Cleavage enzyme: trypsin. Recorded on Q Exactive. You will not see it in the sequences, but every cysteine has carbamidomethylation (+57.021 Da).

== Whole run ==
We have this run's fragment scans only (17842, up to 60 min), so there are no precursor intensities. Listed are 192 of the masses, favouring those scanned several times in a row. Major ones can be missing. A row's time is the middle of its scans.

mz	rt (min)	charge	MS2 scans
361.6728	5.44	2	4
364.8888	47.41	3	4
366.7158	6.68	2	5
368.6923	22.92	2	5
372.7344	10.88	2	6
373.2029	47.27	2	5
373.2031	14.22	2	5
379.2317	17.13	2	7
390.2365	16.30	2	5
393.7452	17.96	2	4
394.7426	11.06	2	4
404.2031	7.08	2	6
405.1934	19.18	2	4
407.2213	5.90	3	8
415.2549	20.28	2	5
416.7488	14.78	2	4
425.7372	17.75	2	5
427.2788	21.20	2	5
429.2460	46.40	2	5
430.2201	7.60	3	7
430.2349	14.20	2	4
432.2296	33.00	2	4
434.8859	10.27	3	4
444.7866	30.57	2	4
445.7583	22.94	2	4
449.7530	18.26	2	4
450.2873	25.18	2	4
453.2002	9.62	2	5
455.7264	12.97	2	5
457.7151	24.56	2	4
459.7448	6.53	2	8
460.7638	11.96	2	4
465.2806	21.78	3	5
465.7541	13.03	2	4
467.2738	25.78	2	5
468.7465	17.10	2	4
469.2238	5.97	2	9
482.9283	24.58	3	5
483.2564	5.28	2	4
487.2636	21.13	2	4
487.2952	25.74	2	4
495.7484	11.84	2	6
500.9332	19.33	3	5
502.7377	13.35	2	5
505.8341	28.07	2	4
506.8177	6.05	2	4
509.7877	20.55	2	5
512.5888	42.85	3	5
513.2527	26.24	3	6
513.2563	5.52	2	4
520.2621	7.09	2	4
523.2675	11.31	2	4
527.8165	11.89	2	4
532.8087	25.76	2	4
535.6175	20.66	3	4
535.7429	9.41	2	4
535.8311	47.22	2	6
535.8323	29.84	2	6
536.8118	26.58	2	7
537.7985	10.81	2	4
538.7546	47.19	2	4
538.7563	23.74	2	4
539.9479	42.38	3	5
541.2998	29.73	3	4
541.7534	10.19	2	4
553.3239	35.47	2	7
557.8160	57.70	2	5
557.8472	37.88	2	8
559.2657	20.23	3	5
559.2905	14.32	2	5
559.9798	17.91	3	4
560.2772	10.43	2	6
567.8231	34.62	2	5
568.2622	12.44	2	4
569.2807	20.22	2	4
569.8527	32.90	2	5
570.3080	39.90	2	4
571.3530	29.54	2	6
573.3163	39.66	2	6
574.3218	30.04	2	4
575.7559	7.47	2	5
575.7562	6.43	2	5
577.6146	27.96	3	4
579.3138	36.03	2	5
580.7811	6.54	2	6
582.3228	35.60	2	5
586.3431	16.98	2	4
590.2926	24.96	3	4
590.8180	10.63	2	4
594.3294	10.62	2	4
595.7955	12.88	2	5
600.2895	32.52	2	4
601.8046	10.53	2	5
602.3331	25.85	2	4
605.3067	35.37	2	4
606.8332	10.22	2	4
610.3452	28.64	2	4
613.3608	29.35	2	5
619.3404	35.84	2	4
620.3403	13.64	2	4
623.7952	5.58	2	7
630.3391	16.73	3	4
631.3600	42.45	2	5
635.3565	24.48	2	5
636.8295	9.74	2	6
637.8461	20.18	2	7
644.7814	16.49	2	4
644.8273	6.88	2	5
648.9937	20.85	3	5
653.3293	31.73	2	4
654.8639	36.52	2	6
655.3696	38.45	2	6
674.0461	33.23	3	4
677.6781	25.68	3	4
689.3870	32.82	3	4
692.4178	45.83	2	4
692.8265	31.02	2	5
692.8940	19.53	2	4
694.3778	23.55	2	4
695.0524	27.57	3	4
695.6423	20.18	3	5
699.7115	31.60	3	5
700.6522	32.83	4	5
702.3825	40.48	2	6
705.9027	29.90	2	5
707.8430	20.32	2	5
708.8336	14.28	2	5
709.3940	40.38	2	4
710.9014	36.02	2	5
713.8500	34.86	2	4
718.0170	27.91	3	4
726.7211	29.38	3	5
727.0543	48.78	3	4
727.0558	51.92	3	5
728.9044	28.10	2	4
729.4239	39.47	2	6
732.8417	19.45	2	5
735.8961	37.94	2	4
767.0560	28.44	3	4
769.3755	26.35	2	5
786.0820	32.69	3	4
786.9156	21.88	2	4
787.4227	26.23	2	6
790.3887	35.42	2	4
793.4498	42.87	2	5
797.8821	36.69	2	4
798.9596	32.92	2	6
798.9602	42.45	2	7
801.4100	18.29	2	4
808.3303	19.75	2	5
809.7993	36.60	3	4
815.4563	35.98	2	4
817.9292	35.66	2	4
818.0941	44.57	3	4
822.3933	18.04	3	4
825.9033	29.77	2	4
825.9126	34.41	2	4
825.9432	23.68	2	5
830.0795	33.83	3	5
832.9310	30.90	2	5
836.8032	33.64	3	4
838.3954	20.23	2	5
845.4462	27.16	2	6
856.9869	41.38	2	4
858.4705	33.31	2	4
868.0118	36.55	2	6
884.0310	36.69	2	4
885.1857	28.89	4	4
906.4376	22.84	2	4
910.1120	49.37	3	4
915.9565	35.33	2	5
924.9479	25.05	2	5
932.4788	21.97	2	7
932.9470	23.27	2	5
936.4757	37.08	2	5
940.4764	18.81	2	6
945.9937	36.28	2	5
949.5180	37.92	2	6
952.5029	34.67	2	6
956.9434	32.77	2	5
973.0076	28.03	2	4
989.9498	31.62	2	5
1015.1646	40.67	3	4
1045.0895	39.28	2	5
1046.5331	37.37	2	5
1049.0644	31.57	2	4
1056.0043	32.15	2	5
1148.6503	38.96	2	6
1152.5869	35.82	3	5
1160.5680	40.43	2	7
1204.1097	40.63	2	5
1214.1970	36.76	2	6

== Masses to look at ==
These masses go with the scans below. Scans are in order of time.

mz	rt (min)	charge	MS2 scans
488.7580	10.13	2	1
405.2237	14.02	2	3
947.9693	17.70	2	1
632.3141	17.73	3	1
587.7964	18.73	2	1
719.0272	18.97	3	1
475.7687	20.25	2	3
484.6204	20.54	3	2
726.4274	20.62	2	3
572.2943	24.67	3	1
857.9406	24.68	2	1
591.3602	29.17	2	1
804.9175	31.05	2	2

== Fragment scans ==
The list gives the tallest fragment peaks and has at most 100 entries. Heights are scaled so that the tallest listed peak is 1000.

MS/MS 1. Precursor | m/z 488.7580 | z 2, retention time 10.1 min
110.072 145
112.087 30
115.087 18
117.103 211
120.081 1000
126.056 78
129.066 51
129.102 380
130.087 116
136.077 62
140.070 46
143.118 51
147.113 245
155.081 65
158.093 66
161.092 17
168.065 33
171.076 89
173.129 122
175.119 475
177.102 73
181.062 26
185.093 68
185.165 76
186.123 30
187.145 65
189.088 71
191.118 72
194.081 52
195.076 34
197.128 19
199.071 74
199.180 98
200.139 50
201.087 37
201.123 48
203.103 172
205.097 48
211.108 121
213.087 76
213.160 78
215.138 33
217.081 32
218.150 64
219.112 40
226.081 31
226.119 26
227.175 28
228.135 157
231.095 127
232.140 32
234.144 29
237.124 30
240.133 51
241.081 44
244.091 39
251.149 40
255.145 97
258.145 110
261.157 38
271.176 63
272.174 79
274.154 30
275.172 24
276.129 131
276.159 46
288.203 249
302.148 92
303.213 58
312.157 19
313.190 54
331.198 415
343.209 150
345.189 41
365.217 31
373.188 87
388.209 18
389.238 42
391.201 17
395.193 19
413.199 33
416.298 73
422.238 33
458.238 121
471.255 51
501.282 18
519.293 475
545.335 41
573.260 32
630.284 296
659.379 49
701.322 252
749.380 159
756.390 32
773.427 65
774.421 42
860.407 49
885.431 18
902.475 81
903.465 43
Peak identities: y1-H2O = 129.102, y1-NH3 = 130.087, y1 = 147.113, a2 = 200.139, b2-NH3 = 211.108, b2 = 228.135, y2-NH3 = 258.145, y2 = 275.172, b3-NH3 = 312.157, y4-H2O = 501.282, y4 = 519.293, y6 = 749.380
Leading candidate: QVTELMQK (toss-up, 40%)

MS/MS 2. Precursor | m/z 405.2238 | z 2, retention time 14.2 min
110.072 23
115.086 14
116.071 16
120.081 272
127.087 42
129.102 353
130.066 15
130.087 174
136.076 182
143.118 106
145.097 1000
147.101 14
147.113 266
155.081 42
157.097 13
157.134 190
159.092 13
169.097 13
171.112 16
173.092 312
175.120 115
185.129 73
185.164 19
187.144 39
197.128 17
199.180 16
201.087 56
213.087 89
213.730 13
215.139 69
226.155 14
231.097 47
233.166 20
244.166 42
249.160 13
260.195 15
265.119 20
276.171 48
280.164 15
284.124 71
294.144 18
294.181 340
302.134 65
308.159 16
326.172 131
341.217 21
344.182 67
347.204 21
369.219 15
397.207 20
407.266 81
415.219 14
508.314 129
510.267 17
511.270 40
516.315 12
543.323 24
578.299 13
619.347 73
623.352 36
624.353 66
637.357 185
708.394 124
Peak identities: F immonium = 120.081, y1-H2O = 129.102, y1-NH3 = 130.087, a2 = 145.097, y1 = 147.113, b2-H2O = 155.081, b2 = 173.092, TL-CO internal = 187.144, TL-H2O internal = 197.128, AE internal = 201.087, ET-H2O internal = 213.087, TL internal = 215.139, ET internal = 231.097, y2-H2O = 276.171, b3-H2O = 284.124, y2 = 294.181, b3 = 302.134, ETL-H2O internal = 326.172, ETL internal = 344.182, y3 = 407.266, AETL internal = 415.219, y4 = 508.314, y5-H2O = 619.347, y5 = 637.357, y6 = 708.394
Leading candidate: TAETLFK (near certain, 99%)

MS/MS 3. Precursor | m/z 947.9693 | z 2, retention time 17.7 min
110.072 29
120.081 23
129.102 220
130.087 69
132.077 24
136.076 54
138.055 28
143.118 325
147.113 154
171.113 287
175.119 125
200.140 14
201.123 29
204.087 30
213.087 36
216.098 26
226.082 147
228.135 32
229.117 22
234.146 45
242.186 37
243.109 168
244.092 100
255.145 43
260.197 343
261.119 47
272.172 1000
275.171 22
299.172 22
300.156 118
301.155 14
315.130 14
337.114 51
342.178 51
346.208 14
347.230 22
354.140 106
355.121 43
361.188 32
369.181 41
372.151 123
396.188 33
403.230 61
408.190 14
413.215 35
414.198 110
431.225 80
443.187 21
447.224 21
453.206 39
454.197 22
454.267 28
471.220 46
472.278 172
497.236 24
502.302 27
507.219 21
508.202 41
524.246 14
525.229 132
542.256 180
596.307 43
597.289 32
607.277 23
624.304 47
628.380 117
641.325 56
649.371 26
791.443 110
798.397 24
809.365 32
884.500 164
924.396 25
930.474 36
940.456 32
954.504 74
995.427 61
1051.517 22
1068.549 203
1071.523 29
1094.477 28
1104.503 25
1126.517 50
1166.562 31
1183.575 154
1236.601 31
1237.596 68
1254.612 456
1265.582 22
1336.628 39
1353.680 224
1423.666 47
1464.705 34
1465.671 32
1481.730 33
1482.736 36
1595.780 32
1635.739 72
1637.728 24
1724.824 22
Peak identities: y1-H2O = 129.102, y1-NH3 = 130.087, Y immonium = 136.076, a2 = 143.118, y1 = 147.113, b2 = 171.113, QV-CO internal = 200.140, VE-CO internal = 201.123, PD internal = 213.087, EN-CO internal = 216.098, EN-H2O internal = 226.082, QV internal = 228.135, VE internal = 229.117, y2-H2O = 242.186, NQ internal = 243.109, EN internal = 244.092, y2 = 260.197, QVA internal = 299.172, b3 = 300.156, NQV internal = 342.178, ENQ-H2O internal = 354.140, ENQ internal = 372.151, b4-H2O = 396.188, NQVA internal = 413.215, b4 = 414.198, y4-H2O = 454.267, VENQ internal = 471.220, y4 = 472.278, b5-H2O = 524.246, b5-NH3 = 525.229, b5 = 542.256, b6-NH3 = 624.304, y5 = 628.380, b6 = 641.325, y6 = 791.443, y13^2 = 798.397, y7 = 954.504, y8-NH3 = 1051.517, y8 = 1068.549, b10 = 1104.503, y9 = 1183.575, y10-H2O = 1236.601, y10-NH3 = 1237.596, y10 = 1254.612, y11 = 1353.680, b12 = 1423.666, y12-NH3 = 1464.705, y12 = 1481.730, y12 M+1 = 1482.736, y13 = 1595.780, b14 = 1635.739, y14 = 1724.824
Leading candidate: AVENQVADNYYRPDLK (near certain, 99%)

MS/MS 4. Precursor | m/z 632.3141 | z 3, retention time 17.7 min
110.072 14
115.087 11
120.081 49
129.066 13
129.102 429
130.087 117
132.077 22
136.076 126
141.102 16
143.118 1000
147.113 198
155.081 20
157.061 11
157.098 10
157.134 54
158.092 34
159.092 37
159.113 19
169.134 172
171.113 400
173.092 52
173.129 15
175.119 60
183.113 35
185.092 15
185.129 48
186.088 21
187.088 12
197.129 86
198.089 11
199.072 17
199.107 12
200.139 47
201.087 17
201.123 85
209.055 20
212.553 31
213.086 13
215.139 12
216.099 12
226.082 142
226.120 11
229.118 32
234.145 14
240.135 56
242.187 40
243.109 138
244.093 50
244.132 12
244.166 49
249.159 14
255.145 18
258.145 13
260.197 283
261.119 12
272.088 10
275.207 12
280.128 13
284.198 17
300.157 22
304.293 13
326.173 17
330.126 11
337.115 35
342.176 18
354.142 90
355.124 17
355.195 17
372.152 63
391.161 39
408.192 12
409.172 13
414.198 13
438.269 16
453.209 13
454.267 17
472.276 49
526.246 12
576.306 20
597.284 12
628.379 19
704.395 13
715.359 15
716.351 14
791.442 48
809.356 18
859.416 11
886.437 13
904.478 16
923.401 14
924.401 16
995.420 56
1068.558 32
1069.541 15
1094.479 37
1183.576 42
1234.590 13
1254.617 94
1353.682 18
The same neutral mass as scan 3, at another charge and at about the same time. Recurring here: scan 3's y2, y4, y5, y6, y8, y9, y10 and y11.
Peak identities: y1-H2O = 129.102, y1-NH3 = 130.087, Y immonium = 136.076, a2 = 143.118, y1 = 147.113, b2 = 171.113, PD-CO internal = 185.092, VE-CO internal = 201.123, PD internal = 213.086, EN-CO internal = 216.099, EN-H2O internal = 226.082, VE internal = 229.118, y2-H2O = 242.187, NQ internal = 243.109, EN internal = 244.093, y2 = 260.197, b3 = 300.157, PDL internal = 326.173, NQV internal = 342.176, ENQ-H2O internal = 354.142, ENQ internal = 372.152, b4 = 414.198, y4-H2O = 454.267, y4 = 472.276, y5 = 628.379, y6 = 791.442, b9-NH3 = 924.401, y8 = 1068.558, y9 = 1183.576, y10 = 1254.617, y11 = 1353.682
Leading candidate: AVENQVADNYYRPDLK (near certain, 99%)

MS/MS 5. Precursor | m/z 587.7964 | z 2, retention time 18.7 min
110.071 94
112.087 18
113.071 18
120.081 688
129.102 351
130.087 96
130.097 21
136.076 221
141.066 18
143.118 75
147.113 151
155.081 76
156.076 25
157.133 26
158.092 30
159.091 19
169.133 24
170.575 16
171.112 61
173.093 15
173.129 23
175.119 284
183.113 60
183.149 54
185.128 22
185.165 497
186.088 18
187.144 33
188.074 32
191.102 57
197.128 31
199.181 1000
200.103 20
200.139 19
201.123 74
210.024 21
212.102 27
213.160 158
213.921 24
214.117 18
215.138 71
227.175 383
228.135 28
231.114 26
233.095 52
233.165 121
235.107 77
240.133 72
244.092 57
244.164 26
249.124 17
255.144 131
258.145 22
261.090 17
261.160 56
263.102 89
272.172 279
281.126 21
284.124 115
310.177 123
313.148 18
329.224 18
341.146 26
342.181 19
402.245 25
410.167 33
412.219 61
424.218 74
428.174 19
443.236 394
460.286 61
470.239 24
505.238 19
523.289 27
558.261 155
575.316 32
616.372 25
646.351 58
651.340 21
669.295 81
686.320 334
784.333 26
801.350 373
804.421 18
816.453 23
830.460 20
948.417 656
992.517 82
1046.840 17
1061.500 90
Peak identities: R-NH3 immonium = 112.087, F immonium = 120.081, y1-NH3 = 158.092, y1 = 175.119, a2 = 199.181, NP internal = 212.102, b2 = 227.175, LF-CO internal = 233.165, FD-CO internal = 235.107, DQ internal = 244.092, y2-NH3 = 255.144, LF internal = 261.160, FD internal = 263.102, y2 = 272.172, y4 = 443.236, y5 = 558.261, y6-NH3 = 669.295, y6 = 686.320, y7 = 801.350, y8 = 948.417, y9 = 1061.500
Leading candidate: ILFDQDGNPR (near certain, 99%)

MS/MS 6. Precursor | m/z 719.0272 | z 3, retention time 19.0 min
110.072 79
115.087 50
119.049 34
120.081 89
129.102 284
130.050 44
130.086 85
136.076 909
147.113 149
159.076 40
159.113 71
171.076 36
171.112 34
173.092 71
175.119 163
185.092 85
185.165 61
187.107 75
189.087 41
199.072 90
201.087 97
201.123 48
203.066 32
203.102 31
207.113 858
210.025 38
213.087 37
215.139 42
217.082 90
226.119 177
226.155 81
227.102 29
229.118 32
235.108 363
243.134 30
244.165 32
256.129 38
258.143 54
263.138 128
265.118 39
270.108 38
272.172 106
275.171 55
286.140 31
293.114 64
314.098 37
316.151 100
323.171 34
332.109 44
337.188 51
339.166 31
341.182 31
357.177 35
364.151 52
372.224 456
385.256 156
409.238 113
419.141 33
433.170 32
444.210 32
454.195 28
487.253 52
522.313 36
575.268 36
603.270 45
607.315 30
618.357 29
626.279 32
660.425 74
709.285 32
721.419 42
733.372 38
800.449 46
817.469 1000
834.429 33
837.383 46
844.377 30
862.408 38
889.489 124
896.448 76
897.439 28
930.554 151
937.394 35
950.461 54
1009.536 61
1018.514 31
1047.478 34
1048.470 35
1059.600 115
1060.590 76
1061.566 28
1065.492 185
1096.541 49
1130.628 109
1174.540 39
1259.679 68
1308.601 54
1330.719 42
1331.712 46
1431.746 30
Peak identities: H immonium = 110.072, Y immonium = 136.076, SA internal = 159.076, AT internal = 173.092, y1 = 175.119, TT-H2O internal = 185.092, ES-CO internal = 189.087, ES-H2O internal = 199.072, AE internal = 201.087, TT internal = 203.102, a2 = 207.113, EL-CO internal = 215.139, ES internal = 217.082, b2 = 235.108, EL internal = 243.134, YE-CO internal = 265.118, YE internal = 293.114, b3 = 364.151, y3 = 385.256, y7^2 = 409.238, b4-H2O = 433.170, y4 = 522.313, y7-NH3 = 800.449, y7 = 817.469, y8 = 930.554, y9 = 1059.600, y10 = 1130.628, y11 = 1259.679, y12 = 1330.719, y12 M+1 = 1331.712, y13 = 1431.746
Leading candidate: AYESATTTAEAELPPTHPIR (near certain, 99%)
Likely interfering peptide: KPDFDAYIDPQK [z=2] - y1 = 147.113, b2 = 226.155, y2 = 275.171, b3 = 341.182, y3 = 372.224, y4 = 487.253, b7 = 837.383, b8 = 950.461, b9 = 1065.492

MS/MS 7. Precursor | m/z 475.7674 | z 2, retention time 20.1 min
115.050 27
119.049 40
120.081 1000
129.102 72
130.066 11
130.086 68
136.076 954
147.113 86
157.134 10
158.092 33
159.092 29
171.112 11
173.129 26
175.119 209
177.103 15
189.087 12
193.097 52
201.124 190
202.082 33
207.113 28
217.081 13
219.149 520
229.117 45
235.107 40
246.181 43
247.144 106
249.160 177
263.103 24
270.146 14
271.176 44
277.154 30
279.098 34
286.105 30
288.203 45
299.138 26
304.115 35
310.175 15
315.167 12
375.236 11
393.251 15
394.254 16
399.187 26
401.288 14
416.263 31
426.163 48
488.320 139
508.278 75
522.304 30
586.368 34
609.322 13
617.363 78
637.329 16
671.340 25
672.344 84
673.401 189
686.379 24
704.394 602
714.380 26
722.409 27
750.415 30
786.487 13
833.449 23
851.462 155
Peak identities: F immonium = 120.081, y1-NH3 = 158.092, SI-CO internal = 173.129, y1 = 175.119, SE-CO internal = 189.087, SI internal = 201.124, FS-CO internal = 207.113, SE internal = 217.081, a2 = 219.149, FS internal = 235.107, b2 = 247.144, y2-NH3 = 271.176, SES-H2O internal = 286.105, y2 = 288.203, SES internal = 304.115, y3 = 401.288, y4 = 488.320, y5 = 617.363, y6-H2O = 686.379, y6 = 704.394, y7-H2O = 833.449, y7 = 851.462
Leading candidate: VFSESILR (near certain, 99%)

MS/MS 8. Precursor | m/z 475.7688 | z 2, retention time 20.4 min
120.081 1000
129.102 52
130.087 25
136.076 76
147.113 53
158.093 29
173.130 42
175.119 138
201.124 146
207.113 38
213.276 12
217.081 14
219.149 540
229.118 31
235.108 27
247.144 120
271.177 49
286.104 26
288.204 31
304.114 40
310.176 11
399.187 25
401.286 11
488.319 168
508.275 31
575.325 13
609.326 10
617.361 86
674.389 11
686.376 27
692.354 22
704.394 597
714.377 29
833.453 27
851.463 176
Same precursor as scan 7 and at about the same time. The peaks in common include that scan's b2, y1, y2, y3, y4, y5, y6 and y7.
Peak identities: F immonium = 120.081, y1-NH3 = 158.093, SI-CO internal = 173.130, y1 = 175.119, SI internal = 201.124, FS-CO internal = 207.113, SE internal = 217.081, a2 = 219.149, FS internal = 235.108, b2 = 247.144, y2-NH3 = 271.177, SES-H2O internal = 286.104, y2 = 288.204, SES internal = 304.114, y3 = 401.286, y4 = 488.319, y5 = 617.361, y6 = 704.394, y7-H2O = 833.453, y7 = 851.463
Leading candidate: VFSESILR (near certain, 99%)

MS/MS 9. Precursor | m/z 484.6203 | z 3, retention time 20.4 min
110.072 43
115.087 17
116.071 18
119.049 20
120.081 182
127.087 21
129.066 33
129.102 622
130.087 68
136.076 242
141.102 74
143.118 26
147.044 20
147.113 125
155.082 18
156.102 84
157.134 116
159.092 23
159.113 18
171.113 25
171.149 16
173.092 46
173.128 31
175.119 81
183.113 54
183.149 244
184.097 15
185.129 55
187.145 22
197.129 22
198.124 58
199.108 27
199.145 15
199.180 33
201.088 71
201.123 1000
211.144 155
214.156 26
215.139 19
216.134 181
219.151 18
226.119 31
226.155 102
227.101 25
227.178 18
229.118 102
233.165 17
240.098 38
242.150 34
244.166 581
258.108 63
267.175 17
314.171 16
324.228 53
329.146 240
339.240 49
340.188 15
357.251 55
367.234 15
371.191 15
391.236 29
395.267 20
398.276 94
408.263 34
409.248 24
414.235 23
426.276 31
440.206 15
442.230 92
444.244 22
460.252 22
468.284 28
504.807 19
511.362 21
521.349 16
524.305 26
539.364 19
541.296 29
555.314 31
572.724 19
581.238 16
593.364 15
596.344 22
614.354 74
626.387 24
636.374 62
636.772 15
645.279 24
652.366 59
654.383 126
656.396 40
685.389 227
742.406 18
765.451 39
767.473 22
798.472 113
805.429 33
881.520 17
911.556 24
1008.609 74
Peak identities: y1-H2O = 129.102, y1-NH3 = 130.087, y1 = 147.113, a2 = 201.123, y2-H2O = 226.155, b2 = 229.118, y2 = 244.166, IAE internal = 314.171, PII internal = 324.228, AEQ internal = 329.146, y3-H2O = 339.240, y3 = 357.251, EQI internal = 371.191, PIIA internal = 395.267, IAEQ internal = 442.230, b4 = 444.244, y4-NH3 = 468.284, y9^2 = 504.807, PIIAE internal = 524.305, b5 = 541.296, y5-H2O = 596.344, y5 = 614.354, a6 = 626.387, b6-H2O = 636.374, PIIAEQ internal = 652.366, b6 = 654.383, y6 = 685.389, b7 = 767.473, y7 = 798.472, y8 = 911.556, y9 = 1008.609
Leading candidate: DISKPIIAEQIPK (near certain, 99%)

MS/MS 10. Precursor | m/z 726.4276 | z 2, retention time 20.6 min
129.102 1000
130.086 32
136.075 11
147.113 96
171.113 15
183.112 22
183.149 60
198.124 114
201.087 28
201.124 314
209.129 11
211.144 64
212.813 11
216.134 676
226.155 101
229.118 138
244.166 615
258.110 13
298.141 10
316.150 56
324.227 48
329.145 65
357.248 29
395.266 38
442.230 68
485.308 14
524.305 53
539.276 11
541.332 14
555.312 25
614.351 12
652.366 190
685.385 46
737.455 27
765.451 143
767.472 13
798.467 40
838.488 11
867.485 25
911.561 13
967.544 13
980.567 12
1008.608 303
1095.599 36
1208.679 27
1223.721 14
Same neutral mass as scan 9, in a different charge state and at about the same time. Shared peaks include scan 9's y1, y2, y3, y5, y6, y7, y8 and y9.
Peak identities: y1-H2O = 129.102, y1-NH3 = 130.086, y1 = 147.113, a2 = 201.124, y2-H2O = 226.155, b2 = 229.118, y2 = 244.166, b3-H2O = 298.141, b3 = 316.150, PII internal = 324.227, AEQ internal = 329.145, y3 = 357.248, PIIA internal = 395.266, IAEQ internal = 442.230, y4 = 485.308, PIIAE internal = 524.305, y5 = 614.351, PIIAEQ internal = 652.366, y6 = 685.385, b7 = 767.472, y7 = 798.467, b8 = 838.488, y8 = 911.561, b9 = 967.544, y9 = 1008.608, b10 = 1095.599, b11 = 1208.679, y11 = 1223.721
Leading candidate: DISKPIIAEQIPK (near certain, 99%)

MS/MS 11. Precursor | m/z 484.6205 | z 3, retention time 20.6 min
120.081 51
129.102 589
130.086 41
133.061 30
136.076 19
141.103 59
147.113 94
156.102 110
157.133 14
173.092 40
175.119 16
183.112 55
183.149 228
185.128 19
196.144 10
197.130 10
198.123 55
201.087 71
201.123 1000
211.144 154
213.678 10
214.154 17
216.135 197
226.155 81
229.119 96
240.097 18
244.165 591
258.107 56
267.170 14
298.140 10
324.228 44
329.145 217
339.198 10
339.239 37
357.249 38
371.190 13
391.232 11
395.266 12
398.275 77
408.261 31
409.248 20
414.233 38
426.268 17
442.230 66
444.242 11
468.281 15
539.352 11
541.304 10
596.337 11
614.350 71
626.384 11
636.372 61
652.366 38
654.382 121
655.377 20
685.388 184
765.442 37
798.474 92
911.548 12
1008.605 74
Same precursor as scan 9 and at about the same time. Recurring here: scan 9's y1, y2, y3, y5, y6, y7, y8 and y9.
Peak identities: y1-H2O = 129.102, y1-NH3 = 130.086, y1 = 147.113, IA-CO internal = 157.133, AE-CO internal = 173.092, PI-CO internal = 183.149, IA internal = 185.128, SK-H2O internal = 198.123, AE internal = 201.087, a2 = 201.123, PI internal = 211.144, SK internal = 216.135, y2-H2O = 226.155, b2 = 229.119, EQ-H2O internal = 240.097, y2 = 244.165, EQ internal = 258.107, b3-H2O = 298.140, PII internal = 324.228, AEQ internal = 329.145, y3-H2O = 339.239, y3 = 357.249, EQI internal = 371.190, PIIA internal = 395.266, ISKP internal = 426.268, IAEQ internal = 442.230, b4 = 444.242, y4-NH3 = 468.281, b5 = 541.304, y5-H2O = 596.337, y5 = 614.350, a6 = 626.384, b6-H2O = 636.372, PIIAEQ internal = 652.366, b6 = 654.382, y6 = 685.388, y7 = 798.474, y8 = 911.548, y9 = 1008.605
Leading candidate: DISKPIIAEQIPK (near certain, 99%)

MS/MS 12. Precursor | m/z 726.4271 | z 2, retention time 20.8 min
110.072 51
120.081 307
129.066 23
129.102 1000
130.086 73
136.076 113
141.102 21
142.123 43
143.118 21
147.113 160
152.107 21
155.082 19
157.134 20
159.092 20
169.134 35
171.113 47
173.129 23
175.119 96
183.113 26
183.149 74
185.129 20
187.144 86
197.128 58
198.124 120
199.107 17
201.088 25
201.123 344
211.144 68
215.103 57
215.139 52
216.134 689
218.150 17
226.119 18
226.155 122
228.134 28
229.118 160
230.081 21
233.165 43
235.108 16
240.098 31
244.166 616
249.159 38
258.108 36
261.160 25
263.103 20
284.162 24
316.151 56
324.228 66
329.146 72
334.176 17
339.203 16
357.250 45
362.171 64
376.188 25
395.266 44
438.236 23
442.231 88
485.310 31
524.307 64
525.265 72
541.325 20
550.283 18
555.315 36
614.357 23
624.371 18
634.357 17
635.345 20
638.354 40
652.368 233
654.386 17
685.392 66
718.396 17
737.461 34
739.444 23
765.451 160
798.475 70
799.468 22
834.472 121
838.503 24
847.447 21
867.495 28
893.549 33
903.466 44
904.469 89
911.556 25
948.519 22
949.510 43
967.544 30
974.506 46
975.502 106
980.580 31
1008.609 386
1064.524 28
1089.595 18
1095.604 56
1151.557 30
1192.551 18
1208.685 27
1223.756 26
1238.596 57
The same neutral mass as scan 11, in a different charge state and at about the same time. Recurring here: that scan's y1, y2, y3, y5, y6, y7, y8 and y9.
Peak identities: y1-H2O = 129.102, y1-NH3 = 130.086, y1 = 147.113, a2 = 201.123, y2-H2O = 226.155, b2 = 229.118, y2 = 244.166, b3 = 316.151, PII internal = 324.228, AEQ internal = 329.146, QIP internal = 339.203, y3 = 357.250, PIIA internal = 395.266, IAEQ internal = 442.231, y4 = 485.310, PIIAE internal = 524.307, y5 = 614.357, PIIAEQ internal = 652.368, b6 = 654.386, y6 = 685.392, y7 = 798.475, b8 = 838.503, y8-H2O = 893.549, y8 = 911.556, b9 = 967.544, y9 = 1008.609, b10 = 1095.604, b11 = 1208.685
Leading candidate: DISKPIIAEQIPK (near certain, 99%)

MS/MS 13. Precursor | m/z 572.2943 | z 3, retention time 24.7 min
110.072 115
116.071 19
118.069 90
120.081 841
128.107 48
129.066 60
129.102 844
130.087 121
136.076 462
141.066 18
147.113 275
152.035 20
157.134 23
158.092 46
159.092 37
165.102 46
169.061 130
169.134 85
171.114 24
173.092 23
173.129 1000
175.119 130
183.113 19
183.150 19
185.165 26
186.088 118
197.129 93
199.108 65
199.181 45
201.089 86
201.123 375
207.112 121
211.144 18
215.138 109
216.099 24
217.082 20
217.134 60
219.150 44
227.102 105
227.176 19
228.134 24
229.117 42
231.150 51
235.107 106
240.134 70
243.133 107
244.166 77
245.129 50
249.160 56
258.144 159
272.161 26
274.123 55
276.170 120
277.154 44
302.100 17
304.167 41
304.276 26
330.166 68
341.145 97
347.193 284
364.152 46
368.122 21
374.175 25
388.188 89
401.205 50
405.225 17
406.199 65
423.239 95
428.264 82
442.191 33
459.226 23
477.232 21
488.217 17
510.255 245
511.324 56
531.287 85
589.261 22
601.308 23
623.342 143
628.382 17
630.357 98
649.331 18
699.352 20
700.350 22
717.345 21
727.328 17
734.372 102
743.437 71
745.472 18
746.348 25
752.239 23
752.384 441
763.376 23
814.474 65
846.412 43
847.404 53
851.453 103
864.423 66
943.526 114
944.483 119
Peak identities: F immonium = 120.081, y1-H2O = 129.102, y1-NH3 = 130.087, Y immonium = 136.076, y1 = 147.113, y2-H2O = 258.144, b2 = 276.170, y3-NH3 = 330.166, PEN internal = 341.145, y3 = 347.193, YAE internal = 364.152, ELY-H2O internal = 388.188, b3-H2O = 405.225, ELY internal = 406.199, b3 = 423.239, PENT internal = 442.191, ELYA internal = 477.232, FPEN internal = 488.217, y4 = 510.255, y5 = 623.342, b5 = 649.331, y6-H2O = 734.372, b6-NH3 = 746.348, y6 = 752.384, b6 = 763.376, b7-H2O = 846.412, b7-NH3 = 847.404, y7 = 851.453, b7 = 864.423
Leading candidate: FKFPENTVELYAEK (near certain, 99%)

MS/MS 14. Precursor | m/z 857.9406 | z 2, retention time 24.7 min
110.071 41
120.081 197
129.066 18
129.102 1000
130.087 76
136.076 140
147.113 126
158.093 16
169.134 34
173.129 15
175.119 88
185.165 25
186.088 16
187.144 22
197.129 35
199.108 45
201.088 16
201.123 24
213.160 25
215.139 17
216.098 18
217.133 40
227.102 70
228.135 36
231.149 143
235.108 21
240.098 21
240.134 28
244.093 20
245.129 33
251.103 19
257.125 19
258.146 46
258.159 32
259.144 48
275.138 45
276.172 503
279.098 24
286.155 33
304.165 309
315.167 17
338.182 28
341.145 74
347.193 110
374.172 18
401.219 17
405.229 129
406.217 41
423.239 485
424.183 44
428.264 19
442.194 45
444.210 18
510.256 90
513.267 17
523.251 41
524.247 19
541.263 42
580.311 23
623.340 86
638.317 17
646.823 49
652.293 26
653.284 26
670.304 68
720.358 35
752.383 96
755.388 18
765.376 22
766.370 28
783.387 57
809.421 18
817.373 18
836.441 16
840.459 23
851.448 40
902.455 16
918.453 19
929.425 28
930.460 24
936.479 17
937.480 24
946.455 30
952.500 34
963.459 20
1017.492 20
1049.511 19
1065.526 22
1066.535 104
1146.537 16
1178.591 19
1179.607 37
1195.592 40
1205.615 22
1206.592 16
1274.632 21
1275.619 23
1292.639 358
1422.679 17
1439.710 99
Same neutral mass as scan 13, in a different charge state and at about the same time. Shared peaks include scan 13's b2, b3, y1, y3, y4, y5, y6 and y7.
Peak identities: F immonium = 120.081, y1-H2O = 129.102, y1-NH3 = 130.087, Y immonium = 136.076, y1 = 147.113, TV-CO internal = 173.129, PE-CO internal = 199.108, AE internal = 201.088, TV internal = 201.123, NT internal = 216.098, FP-CO internal = 217.133, PE internal = 227.102, YA internal = 235.108, EN internal = 244.093, FP internal = 245.129, y2-H2O = 258.146, b2-H2O = 258.159, b2-NH3 = 259.144, b2 = 276.172, NTV internal = 315.167, PEN internal = 341.145, y3 = 347.193, FPE internal = 374.172, b3-H2O = 405.229, b3-NH3 = 406.217, b3 = 423.239, PENT internal = 442.194, ENTV internal = 444.210, y4 = 510.256, PENTV internal = 541.263, y5 = 623.340, y11^2 = 646.823, PENTVE internal = 670.304, b12^2 = 720.358, y6 = 752.383, y7 = 851.448, y8 = 952.500, y9-NH3 = 1049.511, y9 = 1066.535, y10 = 1195.592, b10 = 1205.615, y11-H2O = 1274.632, y11-NH3 = 1275.619, y11 = 1292.639, b12 = 1439.710
Leading candidate: FKFPENTVELYAEK (near certain, 99%)

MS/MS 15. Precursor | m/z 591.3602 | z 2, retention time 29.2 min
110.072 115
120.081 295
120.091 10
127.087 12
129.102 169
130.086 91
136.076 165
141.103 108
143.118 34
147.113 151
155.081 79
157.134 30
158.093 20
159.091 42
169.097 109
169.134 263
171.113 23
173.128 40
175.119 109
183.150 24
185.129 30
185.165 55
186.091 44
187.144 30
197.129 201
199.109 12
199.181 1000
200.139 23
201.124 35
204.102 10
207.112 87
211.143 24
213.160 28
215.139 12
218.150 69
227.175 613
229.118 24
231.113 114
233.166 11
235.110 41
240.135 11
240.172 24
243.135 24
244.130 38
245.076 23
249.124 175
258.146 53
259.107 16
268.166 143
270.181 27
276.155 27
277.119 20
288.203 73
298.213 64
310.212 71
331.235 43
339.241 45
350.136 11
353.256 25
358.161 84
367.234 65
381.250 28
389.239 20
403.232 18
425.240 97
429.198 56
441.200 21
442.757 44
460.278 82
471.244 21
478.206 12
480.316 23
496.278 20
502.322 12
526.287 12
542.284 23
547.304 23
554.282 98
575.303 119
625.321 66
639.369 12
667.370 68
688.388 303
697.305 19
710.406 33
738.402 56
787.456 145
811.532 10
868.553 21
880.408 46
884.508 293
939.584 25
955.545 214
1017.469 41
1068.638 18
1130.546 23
Peak identities: y1-H2O = 129.102, y1-NH3 = 130.086, AP-CO internal = 141.103, y1 = 147.113, IA-CO internal = 157.134, AP internal = 169.097, PV-CO internal = 169.134, IA internal = 185.129, VI-CO internal = 185.165, PV internal = 197.129, a2 = 199.181, y2-H2O = 200.139, y2-NH3 = 201.124, VI internal = 213.160, EL-CO internal = 215.139, y2 = 218.150, b2 = 227.175, ID internal = 229.118, EL internal = 243.135, DE internal = 245.076, APV internal = 268.166, b3 = 298.213, PVI internal = 310.212, y3 = 331.235, IDE internal = 358.161, IAPV internal = 381.250, PVID internal = 425.240, DELA internal = 429.198, y8^2 = 442.757, y4 = 460.278, IDEL internal = 471.244, PVIDE internal = 554.282, y5 = 575.303, PVIDEL internal = 667.370, y6 = 688.388, y7 = 787.456, y8 = 884.508, y9 = 955.545, y10 = 1068.638
Leading candidate: LIAPVIDELAK (near certain, 99%)

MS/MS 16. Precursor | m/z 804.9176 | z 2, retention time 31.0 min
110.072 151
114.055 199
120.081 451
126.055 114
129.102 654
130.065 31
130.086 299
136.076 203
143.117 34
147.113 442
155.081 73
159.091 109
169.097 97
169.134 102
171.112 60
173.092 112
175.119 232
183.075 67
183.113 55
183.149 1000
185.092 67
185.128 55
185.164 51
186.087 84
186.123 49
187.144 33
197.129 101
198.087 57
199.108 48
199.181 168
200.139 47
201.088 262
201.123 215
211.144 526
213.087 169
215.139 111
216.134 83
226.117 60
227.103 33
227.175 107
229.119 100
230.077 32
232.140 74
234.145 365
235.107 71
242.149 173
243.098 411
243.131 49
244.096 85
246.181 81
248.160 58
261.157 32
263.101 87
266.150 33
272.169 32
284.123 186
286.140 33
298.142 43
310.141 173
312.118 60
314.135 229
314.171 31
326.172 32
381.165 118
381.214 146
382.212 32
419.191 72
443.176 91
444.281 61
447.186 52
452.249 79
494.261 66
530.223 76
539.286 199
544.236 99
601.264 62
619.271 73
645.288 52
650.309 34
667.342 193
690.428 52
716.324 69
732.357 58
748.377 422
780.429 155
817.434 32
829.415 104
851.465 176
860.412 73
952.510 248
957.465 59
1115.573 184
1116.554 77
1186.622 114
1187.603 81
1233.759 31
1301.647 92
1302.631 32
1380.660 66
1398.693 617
Peak identities: F immonium = 120.081, y1-H2O = 129.102, y1-NH3 = 130.086, Y immonium = 136.076, y1 = 147.113, a2 = 183.149, b2 = 211.144, y2-H2O = 216.134, y2 = 234.145, PDA internal = 284.123, PPD internal = 310.141, y3 = 381.214, PDAY internal = 447.186, y4 = 452.249, b5 = 494.261, y14^2 = 748.377, y9 = 952.510, y10 = 1115.573, y12 = 1301.647, y13 = 1398.693
Leading candidate: LPPDAYSALQTAFSK (near certain, 99%)

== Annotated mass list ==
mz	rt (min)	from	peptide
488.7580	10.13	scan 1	QVTELMQK (only a guess)
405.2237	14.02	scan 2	TAETLFK
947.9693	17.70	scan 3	AVENQVADNYYRPDLK
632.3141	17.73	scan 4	AVENQVADNYYRPDLK
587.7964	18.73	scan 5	ILFDQDGNPR
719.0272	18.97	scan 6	AYESATTTAEAELPPTHPIR
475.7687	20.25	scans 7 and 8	VFSESILR
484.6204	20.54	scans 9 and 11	DISKPIIAEQIPK
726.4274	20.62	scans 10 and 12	DISKPIIAEQIPK
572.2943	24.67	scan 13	FKFPENTVELYAEK
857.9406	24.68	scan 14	FKFPENTVELYAEK
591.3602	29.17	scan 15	LIAPVIDELAK
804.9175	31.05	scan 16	LPPDAYSALQTAFSK